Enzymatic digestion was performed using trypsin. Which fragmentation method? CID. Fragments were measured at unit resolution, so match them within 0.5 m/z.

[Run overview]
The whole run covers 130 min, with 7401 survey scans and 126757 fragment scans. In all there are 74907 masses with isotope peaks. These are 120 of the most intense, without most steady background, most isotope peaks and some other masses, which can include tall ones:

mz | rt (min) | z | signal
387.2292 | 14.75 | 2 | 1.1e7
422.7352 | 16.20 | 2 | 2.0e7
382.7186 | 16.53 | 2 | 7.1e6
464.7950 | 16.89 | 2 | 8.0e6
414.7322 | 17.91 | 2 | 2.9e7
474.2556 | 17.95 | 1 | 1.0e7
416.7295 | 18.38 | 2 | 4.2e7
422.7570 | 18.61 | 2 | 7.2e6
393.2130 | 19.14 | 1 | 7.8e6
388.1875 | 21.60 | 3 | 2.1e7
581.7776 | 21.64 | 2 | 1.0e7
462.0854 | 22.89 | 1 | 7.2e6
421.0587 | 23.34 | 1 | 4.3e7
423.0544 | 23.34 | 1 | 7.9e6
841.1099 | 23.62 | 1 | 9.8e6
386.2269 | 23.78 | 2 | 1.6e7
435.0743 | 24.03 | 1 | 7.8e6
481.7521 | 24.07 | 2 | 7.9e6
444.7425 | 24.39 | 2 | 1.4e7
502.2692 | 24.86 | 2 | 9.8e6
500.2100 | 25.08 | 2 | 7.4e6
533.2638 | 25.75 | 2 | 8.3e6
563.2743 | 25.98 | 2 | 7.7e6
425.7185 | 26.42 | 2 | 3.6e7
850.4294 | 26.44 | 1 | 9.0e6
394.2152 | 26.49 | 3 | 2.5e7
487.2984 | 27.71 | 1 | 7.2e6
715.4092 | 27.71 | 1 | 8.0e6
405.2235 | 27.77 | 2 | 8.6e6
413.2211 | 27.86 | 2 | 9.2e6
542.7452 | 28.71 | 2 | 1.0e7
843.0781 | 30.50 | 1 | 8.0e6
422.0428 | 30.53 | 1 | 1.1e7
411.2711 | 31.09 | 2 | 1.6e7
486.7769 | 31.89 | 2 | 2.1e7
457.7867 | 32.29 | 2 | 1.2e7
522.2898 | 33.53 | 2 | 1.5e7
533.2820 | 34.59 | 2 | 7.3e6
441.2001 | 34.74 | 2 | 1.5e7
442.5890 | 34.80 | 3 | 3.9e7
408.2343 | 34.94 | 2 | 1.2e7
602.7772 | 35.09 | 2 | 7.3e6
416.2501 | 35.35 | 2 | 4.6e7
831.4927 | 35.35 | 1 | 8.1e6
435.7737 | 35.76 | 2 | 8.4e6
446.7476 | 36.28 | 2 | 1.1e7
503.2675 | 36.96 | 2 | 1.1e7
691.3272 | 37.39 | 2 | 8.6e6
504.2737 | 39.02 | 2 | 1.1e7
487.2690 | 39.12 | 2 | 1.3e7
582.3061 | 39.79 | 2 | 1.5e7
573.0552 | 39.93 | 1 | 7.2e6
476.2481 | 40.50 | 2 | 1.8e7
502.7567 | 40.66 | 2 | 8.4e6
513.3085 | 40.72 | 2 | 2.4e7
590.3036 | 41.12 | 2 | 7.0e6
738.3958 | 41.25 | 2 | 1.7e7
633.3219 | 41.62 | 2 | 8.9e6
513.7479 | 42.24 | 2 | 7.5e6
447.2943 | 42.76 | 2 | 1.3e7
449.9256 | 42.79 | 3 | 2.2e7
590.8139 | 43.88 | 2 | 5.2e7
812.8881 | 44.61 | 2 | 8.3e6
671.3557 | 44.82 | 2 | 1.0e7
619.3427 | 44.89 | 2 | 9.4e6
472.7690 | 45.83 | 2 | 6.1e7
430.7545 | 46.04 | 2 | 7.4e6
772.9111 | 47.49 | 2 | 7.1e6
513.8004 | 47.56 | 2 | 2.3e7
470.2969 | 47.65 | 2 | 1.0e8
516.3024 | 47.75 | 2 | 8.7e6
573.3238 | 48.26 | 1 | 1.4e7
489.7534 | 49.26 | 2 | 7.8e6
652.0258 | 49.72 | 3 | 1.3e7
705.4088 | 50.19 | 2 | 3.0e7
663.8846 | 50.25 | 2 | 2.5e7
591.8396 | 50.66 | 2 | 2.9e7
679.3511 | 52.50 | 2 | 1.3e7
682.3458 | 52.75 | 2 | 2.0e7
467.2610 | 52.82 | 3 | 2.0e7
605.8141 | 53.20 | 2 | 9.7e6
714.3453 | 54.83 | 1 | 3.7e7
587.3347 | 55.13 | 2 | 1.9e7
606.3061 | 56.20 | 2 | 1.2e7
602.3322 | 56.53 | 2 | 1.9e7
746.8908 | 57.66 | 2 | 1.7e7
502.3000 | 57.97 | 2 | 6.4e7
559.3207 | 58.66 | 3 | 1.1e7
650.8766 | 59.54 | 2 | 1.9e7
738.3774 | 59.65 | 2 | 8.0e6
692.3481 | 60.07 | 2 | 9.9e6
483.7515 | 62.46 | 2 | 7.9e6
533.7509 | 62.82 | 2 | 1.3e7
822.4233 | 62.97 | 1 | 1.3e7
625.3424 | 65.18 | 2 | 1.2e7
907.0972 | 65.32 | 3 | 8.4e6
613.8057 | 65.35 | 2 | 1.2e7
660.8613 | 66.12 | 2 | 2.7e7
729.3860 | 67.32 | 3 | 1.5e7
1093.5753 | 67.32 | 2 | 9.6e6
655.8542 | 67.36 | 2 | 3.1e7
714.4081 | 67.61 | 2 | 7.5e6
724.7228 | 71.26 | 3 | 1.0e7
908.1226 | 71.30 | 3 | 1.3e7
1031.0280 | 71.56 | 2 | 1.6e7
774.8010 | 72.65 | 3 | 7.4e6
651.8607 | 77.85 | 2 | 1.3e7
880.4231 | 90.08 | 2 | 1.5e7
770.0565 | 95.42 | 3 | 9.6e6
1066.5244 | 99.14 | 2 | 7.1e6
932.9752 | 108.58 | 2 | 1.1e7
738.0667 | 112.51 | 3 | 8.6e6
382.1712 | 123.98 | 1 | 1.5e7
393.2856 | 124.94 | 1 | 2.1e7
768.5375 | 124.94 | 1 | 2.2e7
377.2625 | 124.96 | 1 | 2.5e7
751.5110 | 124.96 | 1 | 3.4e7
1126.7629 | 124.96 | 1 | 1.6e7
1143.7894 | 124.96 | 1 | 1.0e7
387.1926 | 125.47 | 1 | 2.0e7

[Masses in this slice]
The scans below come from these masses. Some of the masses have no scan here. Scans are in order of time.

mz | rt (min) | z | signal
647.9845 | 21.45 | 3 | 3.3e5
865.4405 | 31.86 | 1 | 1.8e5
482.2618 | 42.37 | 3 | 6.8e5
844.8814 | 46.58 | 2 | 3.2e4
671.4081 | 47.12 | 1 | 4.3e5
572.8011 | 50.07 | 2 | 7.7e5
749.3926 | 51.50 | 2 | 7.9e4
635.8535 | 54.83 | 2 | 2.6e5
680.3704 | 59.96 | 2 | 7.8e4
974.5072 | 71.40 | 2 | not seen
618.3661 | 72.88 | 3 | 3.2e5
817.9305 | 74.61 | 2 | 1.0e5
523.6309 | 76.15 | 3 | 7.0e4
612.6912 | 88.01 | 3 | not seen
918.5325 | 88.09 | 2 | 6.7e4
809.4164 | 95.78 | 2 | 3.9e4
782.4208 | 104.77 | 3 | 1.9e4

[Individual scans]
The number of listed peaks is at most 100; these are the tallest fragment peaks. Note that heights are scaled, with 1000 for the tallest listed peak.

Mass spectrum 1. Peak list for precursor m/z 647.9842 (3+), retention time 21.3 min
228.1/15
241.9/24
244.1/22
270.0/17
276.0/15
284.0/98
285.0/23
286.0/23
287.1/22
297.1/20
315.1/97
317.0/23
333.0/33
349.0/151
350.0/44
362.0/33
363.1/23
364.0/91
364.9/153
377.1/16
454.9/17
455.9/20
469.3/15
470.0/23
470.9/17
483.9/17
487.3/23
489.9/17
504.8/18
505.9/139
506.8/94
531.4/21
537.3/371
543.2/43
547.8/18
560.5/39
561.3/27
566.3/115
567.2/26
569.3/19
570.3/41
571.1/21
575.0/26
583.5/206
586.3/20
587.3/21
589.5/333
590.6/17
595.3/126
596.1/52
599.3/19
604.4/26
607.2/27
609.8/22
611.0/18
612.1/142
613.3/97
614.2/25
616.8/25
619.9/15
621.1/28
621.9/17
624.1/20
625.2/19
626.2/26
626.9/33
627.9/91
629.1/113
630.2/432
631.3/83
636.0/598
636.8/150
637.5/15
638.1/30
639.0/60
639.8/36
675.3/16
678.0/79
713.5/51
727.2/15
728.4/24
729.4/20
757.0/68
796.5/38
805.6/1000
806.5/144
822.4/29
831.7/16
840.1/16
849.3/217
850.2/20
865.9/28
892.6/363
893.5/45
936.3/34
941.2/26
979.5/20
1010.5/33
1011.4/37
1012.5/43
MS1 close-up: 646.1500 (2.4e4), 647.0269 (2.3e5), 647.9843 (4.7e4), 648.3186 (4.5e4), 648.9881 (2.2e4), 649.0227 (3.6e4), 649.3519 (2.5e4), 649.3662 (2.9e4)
Best hit: ASSSPSAESKPQSEPVEPK [very high, 99%]
Annotation:
| m/z | ion |
|---|---|
| 805.6 | y15++ |
| 537.3 | y15+++ |
| 892.6 | y17++ |
| 849.3 | y16++ |
| 505.9 | y9++ |
| 595.3 | y17+++ |
| 315.1 | b4-H2O |
| 678.0 | y12++ |
| 757.0 | y14++ |
| 713.5 | y13++ |
| 333.0 | b4 |
| 1010.5 | y9 |
| 244.1 | y2 |

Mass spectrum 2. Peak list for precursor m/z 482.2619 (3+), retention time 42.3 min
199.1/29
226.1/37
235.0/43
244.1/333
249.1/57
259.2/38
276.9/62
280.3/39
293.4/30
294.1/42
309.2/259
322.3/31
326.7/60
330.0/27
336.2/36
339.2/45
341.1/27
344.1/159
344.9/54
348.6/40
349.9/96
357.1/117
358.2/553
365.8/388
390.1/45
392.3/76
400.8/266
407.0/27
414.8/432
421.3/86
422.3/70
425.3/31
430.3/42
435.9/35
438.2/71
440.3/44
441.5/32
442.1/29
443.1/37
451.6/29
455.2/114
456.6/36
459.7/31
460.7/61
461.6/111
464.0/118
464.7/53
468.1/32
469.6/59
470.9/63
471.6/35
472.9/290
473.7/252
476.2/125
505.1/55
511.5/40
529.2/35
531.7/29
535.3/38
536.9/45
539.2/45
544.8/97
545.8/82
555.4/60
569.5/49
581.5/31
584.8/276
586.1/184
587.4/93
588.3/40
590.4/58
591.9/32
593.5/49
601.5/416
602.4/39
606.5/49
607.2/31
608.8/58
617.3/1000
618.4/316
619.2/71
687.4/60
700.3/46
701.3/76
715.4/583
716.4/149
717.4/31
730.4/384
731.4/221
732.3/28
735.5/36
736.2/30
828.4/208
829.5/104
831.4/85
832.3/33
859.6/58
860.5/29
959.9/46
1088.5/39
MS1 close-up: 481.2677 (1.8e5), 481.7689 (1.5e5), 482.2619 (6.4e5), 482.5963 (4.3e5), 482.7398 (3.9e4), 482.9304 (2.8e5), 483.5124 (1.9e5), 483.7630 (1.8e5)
Best hit: KLTNEEIMEIPK [very high, 99%]
Annotation:
| m/z | ion |
|---|---|
| 617.3 | y5 |
| 715.4 | b6 |
| 358.2 | b6++ |
| 414.8 | b7++ |
| 601.5 | b10++ |
| 365.8 | y6++ |
| 730.4 | y6 |
| 244.1 | y2 |
| 618.4 | y5 isotope |
| 309.2 | y5++ |
| 731.4 | y6 isotope |
| 828.4 | b7 |
| 586.1 | b5 |
| 716.4 | b6 isotope |
| 357.1 | y3 |
| 829.5 | b7 isotope |
| 544.8 | b9++ |
| 421.3 | y7-H2O++ |
| 1088.5 | b9 |

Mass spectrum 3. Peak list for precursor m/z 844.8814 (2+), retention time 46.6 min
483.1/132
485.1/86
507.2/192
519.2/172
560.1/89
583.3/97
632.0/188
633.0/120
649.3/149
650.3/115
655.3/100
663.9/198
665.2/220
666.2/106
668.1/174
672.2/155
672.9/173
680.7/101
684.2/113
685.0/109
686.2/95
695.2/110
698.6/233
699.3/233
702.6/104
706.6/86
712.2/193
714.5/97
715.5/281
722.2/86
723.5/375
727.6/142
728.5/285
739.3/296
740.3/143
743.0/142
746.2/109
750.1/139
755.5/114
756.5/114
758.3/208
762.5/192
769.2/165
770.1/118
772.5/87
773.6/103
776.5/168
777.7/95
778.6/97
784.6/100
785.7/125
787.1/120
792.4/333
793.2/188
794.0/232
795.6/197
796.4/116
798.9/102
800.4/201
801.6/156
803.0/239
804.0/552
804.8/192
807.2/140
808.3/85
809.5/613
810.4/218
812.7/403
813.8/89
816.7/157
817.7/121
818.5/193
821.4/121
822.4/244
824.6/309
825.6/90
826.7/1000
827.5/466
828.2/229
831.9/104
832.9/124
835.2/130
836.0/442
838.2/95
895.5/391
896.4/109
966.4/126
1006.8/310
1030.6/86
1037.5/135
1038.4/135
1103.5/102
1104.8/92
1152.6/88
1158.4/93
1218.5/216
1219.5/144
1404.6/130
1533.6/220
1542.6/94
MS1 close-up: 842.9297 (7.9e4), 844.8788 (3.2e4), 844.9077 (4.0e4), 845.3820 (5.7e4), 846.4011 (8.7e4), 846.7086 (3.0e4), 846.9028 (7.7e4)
Best hit: YETEEAAGVAHFVEH [very high, 99%]
Annotation:
| m/z | ion |
|---|---|
| 836.0 | prec-H2O++ |
| 895.5 | y8 |
| 723.5 | b6 |
| 739.3 | y6 |
| 1533.6 | b14 |
| 668.1 | y5 |
| 740.3 | y6 isotope |
| 1037.5 | y10 |
| 1404.6 | b13 |
| 966.4 | y9 |
| 695.2 | a6 |
| 896.4 | y8 isotope |
| 838.2 | y7 |
| 1158.4 | b11 |

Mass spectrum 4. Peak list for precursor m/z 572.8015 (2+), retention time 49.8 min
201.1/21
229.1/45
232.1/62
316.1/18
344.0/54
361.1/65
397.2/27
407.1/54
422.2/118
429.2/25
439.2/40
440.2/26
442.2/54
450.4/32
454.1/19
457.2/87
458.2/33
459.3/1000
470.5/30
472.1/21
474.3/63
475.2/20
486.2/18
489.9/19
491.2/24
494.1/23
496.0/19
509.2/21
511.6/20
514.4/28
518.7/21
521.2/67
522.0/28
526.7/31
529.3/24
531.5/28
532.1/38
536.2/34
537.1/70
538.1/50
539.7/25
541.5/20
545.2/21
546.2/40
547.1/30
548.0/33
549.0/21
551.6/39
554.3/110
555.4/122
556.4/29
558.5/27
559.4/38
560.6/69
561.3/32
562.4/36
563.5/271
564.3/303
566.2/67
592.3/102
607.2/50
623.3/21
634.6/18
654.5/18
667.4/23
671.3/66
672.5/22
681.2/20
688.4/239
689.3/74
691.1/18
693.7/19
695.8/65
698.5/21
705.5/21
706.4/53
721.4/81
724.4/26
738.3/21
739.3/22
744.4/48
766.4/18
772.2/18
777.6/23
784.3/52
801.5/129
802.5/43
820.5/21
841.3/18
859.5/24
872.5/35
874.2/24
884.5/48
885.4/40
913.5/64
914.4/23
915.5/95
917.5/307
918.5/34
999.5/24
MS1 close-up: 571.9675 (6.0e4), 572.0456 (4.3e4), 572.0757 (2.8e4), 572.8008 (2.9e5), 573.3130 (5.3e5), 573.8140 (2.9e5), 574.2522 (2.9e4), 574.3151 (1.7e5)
Best hit: GTNAIDVLEGR [very high, 99%]
Annotation:
| m/z | ion |
|---|---|
| 563.5 | prec-H2O++ |
| 688.4 | y6 |
| 801.5 | y7 |
| 555.4 | y5-H2O or b6-NH3 |
| 554.3 | b6-H2O |
| 457.2 | b5 |
| 689.3 | y6 isotope |
| 361.1 | y3 |
| 913.5 | b9 |
| 474.3 | y4 |
| 232.1 | y2 |
| 802.5 | y7 isotope |
| 439.2 | b5-H2O |
| 872.5 | y8 |
| 458.2 | b5 isotope |
| 914.4 | b9 isotope |
| 475.2 | y4 isotope |

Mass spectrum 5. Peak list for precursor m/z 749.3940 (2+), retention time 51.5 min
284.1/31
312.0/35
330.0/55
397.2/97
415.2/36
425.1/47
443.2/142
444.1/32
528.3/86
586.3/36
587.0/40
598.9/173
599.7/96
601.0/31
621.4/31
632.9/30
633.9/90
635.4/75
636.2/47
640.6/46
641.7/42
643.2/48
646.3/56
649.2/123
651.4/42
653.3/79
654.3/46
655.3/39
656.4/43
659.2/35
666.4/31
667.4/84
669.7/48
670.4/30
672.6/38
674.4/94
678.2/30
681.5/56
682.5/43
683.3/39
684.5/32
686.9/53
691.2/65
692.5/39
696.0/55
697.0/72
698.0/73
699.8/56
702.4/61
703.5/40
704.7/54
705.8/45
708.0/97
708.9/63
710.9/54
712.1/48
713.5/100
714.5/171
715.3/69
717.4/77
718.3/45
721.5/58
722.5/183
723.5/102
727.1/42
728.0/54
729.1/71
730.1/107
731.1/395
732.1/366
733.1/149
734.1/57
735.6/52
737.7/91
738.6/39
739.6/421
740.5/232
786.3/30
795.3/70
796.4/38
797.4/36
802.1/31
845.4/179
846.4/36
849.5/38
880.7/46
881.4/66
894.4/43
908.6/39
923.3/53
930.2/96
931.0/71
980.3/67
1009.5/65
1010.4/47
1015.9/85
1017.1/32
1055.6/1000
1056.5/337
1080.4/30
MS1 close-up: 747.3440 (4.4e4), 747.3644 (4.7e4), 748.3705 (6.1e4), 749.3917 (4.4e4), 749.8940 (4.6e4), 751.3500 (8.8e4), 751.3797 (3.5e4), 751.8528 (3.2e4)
Best hit: unidentified

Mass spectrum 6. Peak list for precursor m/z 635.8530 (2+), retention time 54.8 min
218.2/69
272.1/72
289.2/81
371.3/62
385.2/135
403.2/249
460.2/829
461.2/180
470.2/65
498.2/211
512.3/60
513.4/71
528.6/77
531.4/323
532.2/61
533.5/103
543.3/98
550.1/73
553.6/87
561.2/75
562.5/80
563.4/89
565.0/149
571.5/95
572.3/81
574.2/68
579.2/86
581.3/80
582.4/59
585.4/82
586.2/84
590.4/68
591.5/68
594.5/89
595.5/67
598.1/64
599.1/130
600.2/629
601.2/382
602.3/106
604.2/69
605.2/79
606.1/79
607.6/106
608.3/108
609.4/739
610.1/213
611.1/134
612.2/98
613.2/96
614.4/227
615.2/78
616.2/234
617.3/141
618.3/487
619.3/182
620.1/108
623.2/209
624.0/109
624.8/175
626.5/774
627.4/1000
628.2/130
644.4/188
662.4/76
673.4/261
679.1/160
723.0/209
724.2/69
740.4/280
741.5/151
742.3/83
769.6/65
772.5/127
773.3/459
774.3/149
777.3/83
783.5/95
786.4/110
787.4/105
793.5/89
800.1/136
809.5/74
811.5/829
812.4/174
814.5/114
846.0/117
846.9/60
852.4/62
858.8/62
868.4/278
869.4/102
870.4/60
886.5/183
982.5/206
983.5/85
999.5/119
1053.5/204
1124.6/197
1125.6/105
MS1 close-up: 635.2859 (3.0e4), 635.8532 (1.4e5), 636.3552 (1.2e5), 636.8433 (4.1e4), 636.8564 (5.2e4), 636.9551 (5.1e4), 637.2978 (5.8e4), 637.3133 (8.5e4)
Best hit: AAELLELAGNAAK [low, 50%]; or AAEILELAGNAAK [low, 50%]
Annotation (first sequence):
| m/z | ion |
|---|---|
| 460.2 | y5 |
| 811.5 | b8 |
| 626.5 | prec-H2O++ |
| 600.2 | y12++ |
| 773.3 | y8 |
| 531.4 | y6 |
| 740.4 | b7 |
| 868.4 | b9 |
| 403.2 | y4 |
| 498.2 | b5 |
| 982.5 | b10 |
| 1053.5 | b11 |
| 1124.6 | b12 |
| 644.4 | y7 |
| 886.5 | y9 |
| 461.2 | y5 isotope |
| 812.4 | b8 isotope |
| 741.5 | b7 isotope |
| 774.3 | y8 isotope |
| 565.0 | y11++ |
| 385.2 | b4 |
| 999.5 | y10 |
| 1125.6 | b12 isotope |
| 793.5 | b8-H2O |
| 983.5 | b10 isotope |
| 289.2 | y3 |
| 272.1 | b3 |
| 513.4 | y6-H2O |
| 218.2 | y2 |
| 470.2 | a5 |
| 532.2 | y6 isotope |

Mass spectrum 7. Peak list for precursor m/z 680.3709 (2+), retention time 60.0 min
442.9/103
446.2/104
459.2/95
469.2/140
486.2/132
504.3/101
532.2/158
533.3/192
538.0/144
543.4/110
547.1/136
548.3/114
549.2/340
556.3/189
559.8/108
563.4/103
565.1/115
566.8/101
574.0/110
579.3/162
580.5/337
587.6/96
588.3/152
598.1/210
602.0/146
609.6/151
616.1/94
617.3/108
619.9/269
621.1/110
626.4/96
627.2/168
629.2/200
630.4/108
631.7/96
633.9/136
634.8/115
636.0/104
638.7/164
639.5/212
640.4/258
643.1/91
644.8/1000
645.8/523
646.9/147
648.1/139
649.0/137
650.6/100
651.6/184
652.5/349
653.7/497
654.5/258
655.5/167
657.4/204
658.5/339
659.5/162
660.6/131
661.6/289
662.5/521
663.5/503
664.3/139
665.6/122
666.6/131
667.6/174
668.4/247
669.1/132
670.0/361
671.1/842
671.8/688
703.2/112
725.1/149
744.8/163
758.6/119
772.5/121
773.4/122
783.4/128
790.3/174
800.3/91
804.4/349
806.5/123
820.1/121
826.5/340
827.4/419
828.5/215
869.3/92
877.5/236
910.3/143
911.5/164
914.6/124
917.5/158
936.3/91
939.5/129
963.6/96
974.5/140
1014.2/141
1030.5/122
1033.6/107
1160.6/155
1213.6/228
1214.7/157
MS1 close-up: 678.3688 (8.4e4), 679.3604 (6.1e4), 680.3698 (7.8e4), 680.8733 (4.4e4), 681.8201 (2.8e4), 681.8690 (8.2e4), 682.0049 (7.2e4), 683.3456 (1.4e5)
Best hit: TVELLTDAAEGLK [very high, 99%]
Annotation:
| m/z | ion |
|---|---|
| 671.1 | prec-H2O++ |
| 804.4 | y8 |
| 580.5 | y11++ |
| 1213.6 | b12 |
| 657.4 | b6 |
| 556.3 | b5 |
| 917.5 | y9 |
| 1214.7 | b12 isotope |
| 588.3 | y6 |
| 914.6 | b9 |
| 1030.5 | y10 |
| 772.5 | b7 |
| 446.2 | y4 |

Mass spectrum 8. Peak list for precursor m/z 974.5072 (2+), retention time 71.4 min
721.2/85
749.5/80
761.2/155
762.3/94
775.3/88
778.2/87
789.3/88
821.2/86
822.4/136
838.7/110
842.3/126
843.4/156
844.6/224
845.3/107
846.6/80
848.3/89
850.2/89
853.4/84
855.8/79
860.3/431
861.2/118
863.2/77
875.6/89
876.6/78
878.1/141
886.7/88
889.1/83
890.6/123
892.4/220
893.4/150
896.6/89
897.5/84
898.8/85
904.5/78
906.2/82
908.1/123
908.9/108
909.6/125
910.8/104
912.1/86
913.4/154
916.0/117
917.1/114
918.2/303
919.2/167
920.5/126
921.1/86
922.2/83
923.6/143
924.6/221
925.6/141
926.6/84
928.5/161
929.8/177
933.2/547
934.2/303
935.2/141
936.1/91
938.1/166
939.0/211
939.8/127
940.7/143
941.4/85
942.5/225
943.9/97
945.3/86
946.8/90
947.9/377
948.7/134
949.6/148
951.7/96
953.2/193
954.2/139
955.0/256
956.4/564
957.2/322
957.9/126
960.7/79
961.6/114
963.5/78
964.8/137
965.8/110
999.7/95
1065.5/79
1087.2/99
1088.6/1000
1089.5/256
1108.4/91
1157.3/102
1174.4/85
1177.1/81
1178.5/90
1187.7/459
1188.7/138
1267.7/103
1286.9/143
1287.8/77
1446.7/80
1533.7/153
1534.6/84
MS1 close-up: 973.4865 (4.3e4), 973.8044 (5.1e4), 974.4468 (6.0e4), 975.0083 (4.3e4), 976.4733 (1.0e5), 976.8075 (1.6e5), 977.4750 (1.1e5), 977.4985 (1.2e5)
Best hit: EDAVSC[Carbamidomethyl]VVPVSAIYTPLK [high, 85%]; or another sequence or form [very low, 15%]
Annotation:
| m/z | ion |
|---|---|
| 1088.6 | y10 |
| 1187.7 | y11 |
| 860.3 | b8 |
| 1089.5 | y10 isotope |
| 892.4 | y8 |
| 761.2 | b7 |
| 1533.7 | y14 |
| 893.4 | y8 isotope |
| 1188.7 | y11 isotope |
| 842.3 | b8-H2O |
| 861.2 | b8 isotope |
| 762.3 | b7 isotope |
| 1534.6 | y14 isotope |
| 1446.7 | y13 |

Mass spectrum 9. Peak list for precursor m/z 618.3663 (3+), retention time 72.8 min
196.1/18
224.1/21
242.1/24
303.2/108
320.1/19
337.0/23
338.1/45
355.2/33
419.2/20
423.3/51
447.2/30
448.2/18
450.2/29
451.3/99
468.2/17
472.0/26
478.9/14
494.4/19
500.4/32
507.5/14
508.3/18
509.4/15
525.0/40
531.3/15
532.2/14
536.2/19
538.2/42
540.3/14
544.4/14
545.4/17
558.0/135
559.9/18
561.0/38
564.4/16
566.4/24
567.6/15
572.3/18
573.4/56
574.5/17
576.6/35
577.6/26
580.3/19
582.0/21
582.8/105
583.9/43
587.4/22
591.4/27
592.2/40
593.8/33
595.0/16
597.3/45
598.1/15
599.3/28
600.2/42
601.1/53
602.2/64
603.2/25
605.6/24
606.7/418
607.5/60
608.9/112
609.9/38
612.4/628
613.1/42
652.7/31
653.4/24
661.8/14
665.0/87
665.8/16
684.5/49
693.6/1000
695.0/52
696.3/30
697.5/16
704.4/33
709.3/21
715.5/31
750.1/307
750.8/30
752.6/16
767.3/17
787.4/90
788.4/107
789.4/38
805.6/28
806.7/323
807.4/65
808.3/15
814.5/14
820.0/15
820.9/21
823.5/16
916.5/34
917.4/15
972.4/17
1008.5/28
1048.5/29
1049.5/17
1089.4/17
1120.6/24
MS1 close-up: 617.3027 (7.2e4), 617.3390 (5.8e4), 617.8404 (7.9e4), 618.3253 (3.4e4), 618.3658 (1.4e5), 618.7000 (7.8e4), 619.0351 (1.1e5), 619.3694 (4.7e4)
Best hit: QLLIGTIGDQVLALDKR [very high, 99%]
Annotation:
| m/z | ion |
|---|---|
| 693.6 | y13++ |
| 612.4 | prec-H2O+++ |
| 806.7 | y15++ |
| 750.1 | y14++ |
| 558.0 | y10++ |
| 303.2 | y2 |
| 451.3 | b4-NH3 |
| 665.0 | y12++ |
| 355.2 | b3 |
| 715.5 | y6 |
| 472.0 | y8++ |
| 242.1 | b2 |

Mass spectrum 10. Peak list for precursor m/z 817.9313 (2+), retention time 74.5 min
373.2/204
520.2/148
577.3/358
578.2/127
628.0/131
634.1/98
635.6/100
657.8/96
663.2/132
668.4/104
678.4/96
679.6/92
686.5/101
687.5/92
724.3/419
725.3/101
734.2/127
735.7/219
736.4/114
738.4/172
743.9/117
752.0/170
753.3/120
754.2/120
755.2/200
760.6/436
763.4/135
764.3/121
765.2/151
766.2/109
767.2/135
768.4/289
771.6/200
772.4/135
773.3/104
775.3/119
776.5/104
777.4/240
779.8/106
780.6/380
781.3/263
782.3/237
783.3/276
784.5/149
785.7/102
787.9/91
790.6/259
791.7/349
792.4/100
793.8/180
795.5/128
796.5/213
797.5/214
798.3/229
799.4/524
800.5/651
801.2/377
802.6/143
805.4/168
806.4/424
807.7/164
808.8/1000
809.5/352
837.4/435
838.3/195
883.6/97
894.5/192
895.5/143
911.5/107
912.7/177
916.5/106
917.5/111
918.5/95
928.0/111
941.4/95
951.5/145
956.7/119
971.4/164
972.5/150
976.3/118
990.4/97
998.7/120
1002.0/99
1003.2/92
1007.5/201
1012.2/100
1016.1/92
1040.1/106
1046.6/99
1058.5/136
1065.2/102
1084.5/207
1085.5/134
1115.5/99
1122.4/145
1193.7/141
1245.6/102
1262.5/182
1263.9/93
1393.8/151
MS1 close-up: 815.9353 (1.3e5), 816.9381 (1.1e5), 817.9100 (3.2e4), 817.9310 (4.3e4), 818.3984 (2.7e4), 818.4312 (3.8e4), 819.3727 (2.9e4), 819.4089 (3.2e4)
Best hit: QLAEADGILFGFPTR [very high, 99%]
Annotation:
| m/z | ion |
|---|---|
| 808.8 | prec-H2O++ |
| 837.4 | y7 |
| 724.3 | y6 |
| 577.3 | y5 |
| 798.3 | b8 |
| 373.2 | y3 |
| 1007.5 | y9 |
| 838.3 | y7 isotope |
| 1262.5 | b12 |
| 1393.8 | y13 |
| 520.2 | y4 |
| 1193.7 | y11 |
| 1058.5 | b10 |
| 578.2 | y5 isotope |
| 911.5 | b9 |
| 1245.6 | b12-NH3 |
| 725.3 | y6 isotope |
| 1115.5 | b11 |

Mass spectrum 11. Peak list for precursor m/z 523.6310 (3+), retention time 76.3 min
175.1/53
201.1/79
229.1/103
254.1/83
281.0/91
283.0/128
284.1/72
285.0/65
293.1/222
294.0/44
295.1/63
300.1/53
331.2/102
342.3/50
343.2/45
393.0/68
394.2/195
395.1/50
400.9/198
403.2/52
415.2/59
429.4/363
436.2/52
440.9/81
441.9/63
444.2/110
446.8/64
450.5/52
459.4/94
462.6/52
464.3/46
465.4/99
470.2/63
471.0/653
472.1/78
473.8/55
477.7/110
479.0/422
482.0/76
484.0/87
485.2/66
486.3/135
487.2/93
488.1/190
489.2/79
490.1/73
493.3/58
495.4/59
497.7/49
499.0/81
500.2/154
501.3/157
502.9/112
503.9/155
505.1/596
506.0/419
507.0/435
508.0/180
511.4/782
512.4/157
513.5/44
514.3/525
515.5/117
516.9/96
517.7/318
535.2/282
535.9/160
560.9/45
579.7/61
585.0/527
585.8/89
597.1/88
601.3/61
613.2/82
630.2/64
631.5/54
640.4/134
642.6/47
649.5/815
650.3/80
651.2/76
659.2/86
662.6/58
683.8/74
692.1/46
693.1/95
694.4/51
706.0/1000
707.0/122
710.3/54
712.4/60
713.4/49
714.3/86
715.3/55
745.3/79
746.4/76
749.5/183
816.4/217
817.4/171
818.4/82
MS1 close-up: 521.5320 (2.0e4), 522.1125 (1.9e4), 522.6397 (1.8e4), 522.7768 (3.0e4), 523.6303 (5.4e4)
Best hit: ASLEVLVGDLHFLR [very high, 99%]
Annotation:
| m/z | ion |
|---|---|
| 706.0 | y12++ |
| 649.5 | y11++ |
| 471.0 | y12+++ |
| 585.0 | y10++ |
| 479.0 | y8++ |
| 429.4 | y7++ |
| 517.7 | prec-H2O+++ |
| 535.2 | y9++ |
| 749.5 | y13++ |
| 500.2 | b5 or y13+++ |
| 254.1 | b3-H2O |
| 613.2 | b6 |
| 712.4 | b7 |
| 175.1 | y1 |

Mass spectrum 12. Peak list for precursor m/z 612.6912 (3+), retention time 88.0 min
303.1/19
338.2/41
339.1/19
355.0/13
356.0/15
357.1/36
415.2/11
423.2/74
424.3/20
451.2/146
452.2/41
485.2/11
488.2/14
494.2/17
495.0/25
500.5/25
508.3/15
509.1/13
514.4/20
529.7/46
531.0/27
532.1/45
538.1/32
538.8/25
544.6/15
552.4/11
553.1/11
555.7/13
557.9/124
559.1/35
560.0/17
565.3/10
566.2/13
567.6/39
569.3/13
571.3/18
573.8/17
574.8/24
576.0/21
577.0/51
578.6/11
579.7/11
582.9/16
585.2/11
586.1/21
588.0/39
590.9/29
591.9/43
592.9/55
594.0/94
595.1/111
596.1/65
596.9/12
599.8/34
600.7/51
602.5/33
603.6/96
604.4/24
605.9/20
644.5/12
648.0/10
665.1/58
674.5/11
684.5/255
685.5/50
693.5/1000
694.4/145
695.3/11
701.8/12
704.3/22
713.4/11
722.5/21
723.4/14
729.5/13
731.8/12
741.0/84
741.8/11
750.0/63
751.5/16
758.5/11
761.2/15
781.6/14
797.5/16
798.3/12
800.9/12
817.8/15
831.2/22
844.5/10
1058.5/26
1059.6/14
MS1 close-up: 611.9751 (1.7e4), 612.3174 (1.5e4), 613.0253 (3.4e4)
Compared with scan 9, this peptide measures about 17.03 Da lighter. Recurring here: scan 9's y10++, y12++, y13++ and y14++. Shifted by that mass: that scan's b3 to 338.2.
Best hit: [Gln->pyro-Glu]-QLLIGTIGDQVLALDKR [very high, 99%]
Annotation:
| m/z | ion |
|---|---|
| 693.5 | y13++ |
| 684.5 | y13-H2O++ |
| 451.2 | b4 |
| 557.9 | y10++ |
| 741.0 | y14-H2O++ |
| 750.0 | y14++ |
| 665.1 | y12++ |
| 338.2 | b3 |
| 452.2 | b4 isotope |
| 602.5 | y5 |
| 722.5 | b7 |

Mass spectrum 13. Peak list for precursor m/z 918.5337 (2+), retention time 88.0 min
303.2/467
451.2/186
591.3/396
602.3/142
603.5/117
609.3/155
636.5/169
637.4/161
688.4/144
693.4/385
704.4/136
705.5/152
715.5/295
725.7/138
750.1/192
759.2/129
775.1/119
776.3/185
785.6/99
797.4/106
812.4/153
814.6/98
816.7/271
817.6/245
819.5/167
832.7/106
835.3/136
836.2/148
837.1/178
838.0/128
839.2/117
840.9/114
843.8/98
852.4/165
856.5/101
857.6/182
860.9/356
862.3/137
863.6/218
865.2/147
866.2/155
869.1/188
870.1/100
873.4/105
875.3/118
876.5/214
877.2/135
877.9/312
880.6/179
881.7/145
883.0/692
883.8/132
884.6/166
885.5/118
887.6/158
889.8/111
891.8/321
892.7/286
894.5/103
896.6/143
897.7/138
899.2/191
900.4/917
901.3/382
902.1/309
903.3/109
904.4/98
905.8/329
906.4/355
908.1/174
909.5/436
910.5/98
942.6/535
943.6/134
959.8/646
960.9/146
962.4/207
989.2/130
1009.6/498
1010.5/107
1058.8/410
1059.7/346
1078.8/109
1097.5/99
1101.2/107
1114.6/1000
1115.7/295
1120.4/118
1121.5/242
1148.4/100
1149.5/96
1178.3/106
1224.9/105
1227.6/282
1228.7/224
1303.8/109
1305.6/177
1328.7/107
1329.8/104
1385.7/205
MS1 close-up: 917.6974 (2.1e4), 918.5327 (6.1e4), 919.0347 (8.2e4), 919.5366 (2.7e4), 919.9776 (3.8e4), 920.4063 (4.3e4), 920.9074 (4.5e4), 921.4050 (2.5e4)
The same neutral mass as scan 12, in a different charge state and at about the same time. Recurring here: scan 12's b4, y5, y13++ and y14++.
Best hit: [Gln->pyro-Glu]-QLLIGTIGDQVLALDKR [very high, 99%]
Annotation:
| m/z | ion |
|---|---|
| 1114.6 | y10 |
| 942.6 | y8 |
| 303.2 | y2 |
| 909.5 | prec-H2O++ |
| 591.3 | b6-H2O |
| 693.4 | y13++ |
| 715.5 | y6 |
| 1115.7 | y10 isotope |
| 1227.6 | y11 |
| 1228.7 | y11 isotope |
| 876.5 | b9-H2O |
| 1385.7 | y13 |
| 750.1 | y14++ |
| 451.2 | b4 |
| 609.3 | b6 |
| 705.5 | b7-NH3 |
| 602.3 | y5 |
| 704.4 | b7-H2O |
| 943.6 | y8 isotope |
| 1328.7 | y12 |
| 1329.8 | y12 isotope |
| 894.5 | b9 |
| 814.6 | y7 |

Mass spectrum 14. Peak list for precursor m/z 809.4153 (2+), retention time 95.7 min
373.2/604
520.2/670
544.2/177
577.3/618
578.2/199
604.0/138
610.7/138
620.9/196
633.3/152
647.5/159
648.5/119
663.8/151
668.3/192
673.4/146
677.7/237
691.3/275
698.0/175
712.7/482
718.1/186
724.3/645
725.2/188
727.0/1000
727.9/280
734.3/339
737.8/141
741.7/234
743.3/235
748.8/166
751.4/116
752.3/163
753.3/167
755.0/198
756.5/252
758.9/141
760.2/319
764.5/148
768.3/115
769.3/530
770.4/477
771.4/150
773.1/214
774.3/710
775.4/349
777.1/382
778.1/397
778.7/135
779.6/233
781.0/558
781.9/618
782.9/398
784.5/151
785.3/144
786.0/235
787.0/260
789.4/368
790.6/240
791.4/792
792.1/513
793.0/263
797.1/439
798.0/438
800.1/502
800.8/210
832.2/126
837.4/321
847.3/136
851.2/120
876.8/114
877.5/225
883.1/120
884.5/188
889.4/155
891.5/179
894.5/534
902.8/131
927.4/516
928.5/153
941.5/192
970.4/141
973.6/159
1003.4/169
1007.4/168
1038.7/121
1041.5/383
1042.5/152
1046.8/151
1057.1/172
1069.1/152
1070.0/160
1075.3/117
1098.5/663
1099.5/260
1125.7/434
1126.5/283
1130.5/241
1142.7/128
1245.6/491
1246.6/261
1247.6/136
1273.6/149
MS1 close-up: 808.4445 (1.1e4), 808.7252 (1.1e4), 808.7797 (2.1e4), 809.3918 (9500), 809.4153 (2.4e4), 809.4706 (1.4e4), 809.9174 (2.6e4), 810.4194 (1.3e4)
Against scan 10, the neutral mass is about 17.03 Da lighter. The peaks in common include scan 10's y3, y4, y5, y6 and y7. Moved by the same mass: scan 10's b9 to 894.5, b10 to 1041.5, b11 to 1098.5, b12 to 1245.6.
Best hit: [Gln->pyro-Glu]-QLAEADGILFGFPTR [very high, 99%]
Annotation:
| m/z | ion |
|---|---|
| 520.2 | y4 |
| 1098.5 | b11 |
| 724.3 | y6 |
| 577.3 | y5 |
| 373.2 | y3 |
| 894.5 | b9 |
| 1245.6 | b12 |
| 1041.5 | b10 |
| 837.4 | y7 |
| 1246.6 | b12 isotope |
| 1099.5 | b11 isotope |
| 578.2 | y5 isotope |
| 668.3 | b7 |
| 725.2 | y6 isotope |
| 1042.5 | b10 isotope |

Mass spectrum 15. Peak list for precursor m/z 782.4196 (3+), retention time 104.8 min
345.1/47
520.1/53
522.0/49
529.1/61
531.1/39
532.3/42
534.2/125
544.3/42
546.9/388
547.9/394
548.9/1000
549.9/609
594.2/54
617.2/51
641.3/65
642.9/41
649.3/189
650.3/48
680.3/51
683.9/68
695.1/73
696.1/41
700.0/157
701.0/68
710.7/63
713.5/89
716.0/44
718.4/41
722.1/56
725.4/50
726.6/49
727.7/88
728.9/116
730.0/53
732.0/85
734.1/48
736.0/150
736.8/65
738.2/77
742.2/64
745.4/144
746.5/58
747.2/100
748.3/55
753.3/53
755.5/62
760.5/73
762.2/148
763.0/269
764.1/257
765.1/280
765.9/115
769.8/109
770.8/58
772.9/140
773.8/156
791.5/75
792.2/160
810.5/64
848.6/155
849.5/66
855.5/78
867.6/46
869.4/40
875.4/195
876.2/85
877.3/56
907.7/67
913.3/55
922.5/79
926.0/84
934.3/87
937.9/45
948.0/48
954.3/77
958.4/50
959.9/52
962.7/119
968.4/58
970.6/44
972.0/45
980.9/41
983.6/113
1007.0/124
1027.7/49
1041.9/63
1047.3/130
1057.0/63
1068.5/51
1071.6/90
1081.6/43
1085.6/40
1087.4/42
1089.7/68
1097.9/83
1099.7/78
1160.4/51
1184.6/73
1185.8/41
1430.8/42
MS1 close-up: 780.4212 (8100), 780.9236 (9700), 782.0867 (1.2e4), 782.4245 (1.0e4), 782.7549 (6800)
Best hit: QYLPELMPLVVDALLDGGSVSK with an M+1 precursor [high, 90%]
Annotation:
| m/z | ion |
|---|---|
| 875.4 | y9 or b7 |
| 649.3 | y7 |
| 700.0 | b12++ |
| 848.6 | b15++ or y17-H2O++ |
| 745.4 | y8-NH3 |
| 534.2 | y6 |
| 1007.0 | b19++ |
| 934.3 | b17++ |
| 926.0 | b17-H2O++ or b17-NH3++ |
| 1184.6 | b10 |
| 746.5 | y8-NH3 isotope |
| 1068.5 | b9-NH3 |
| 650.3 | y7 isotope |
| 970.6 | y19++ |
| 1185.8 | b10 isotope |
| 1085.6 | b9 |

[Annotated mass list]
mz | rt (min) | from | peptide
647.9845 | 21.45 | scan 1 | ASSSPSAESKPQSEPVEPK
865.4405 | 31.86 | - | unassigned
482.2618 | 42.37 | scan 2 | KLTNEEIMEIPK
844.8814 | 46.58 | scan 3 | YETEEAAGVAHFVEH
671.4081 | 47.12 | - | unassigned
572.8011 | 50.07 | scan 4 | GTNAIDVLEGR
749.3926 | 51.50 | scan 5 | unassigned
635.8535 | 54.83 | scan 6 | AAELLELAGNAAK (I or L uncertain)
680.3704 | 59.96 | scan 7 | TVELLTDAAEGLK
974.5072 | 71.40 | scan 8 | EDAVSC[Carbamidomethyl]VVPVSAIYTPLK
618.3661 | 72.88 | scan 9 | QLLIGTIGDQVLALDKR
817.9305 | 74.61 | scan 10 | QLAEADGILFGFPTR
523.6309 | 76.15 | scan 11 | ASLEVLVGDLHFLR
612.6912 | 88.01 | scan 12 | [Gln->pyro-Glu]-QLLIGTIGDQVLALDKR
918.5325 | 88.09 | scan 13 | [Gln->pyro-Glu]-QLLIGTIGDQVLALDKR
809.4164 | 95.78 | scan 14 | [Gln->pyro-Glu]-QLAEADGILFGFPTR
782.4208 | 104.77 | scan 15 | QYLPELMPLVVDALLDGGSVSK with an M+1 precursor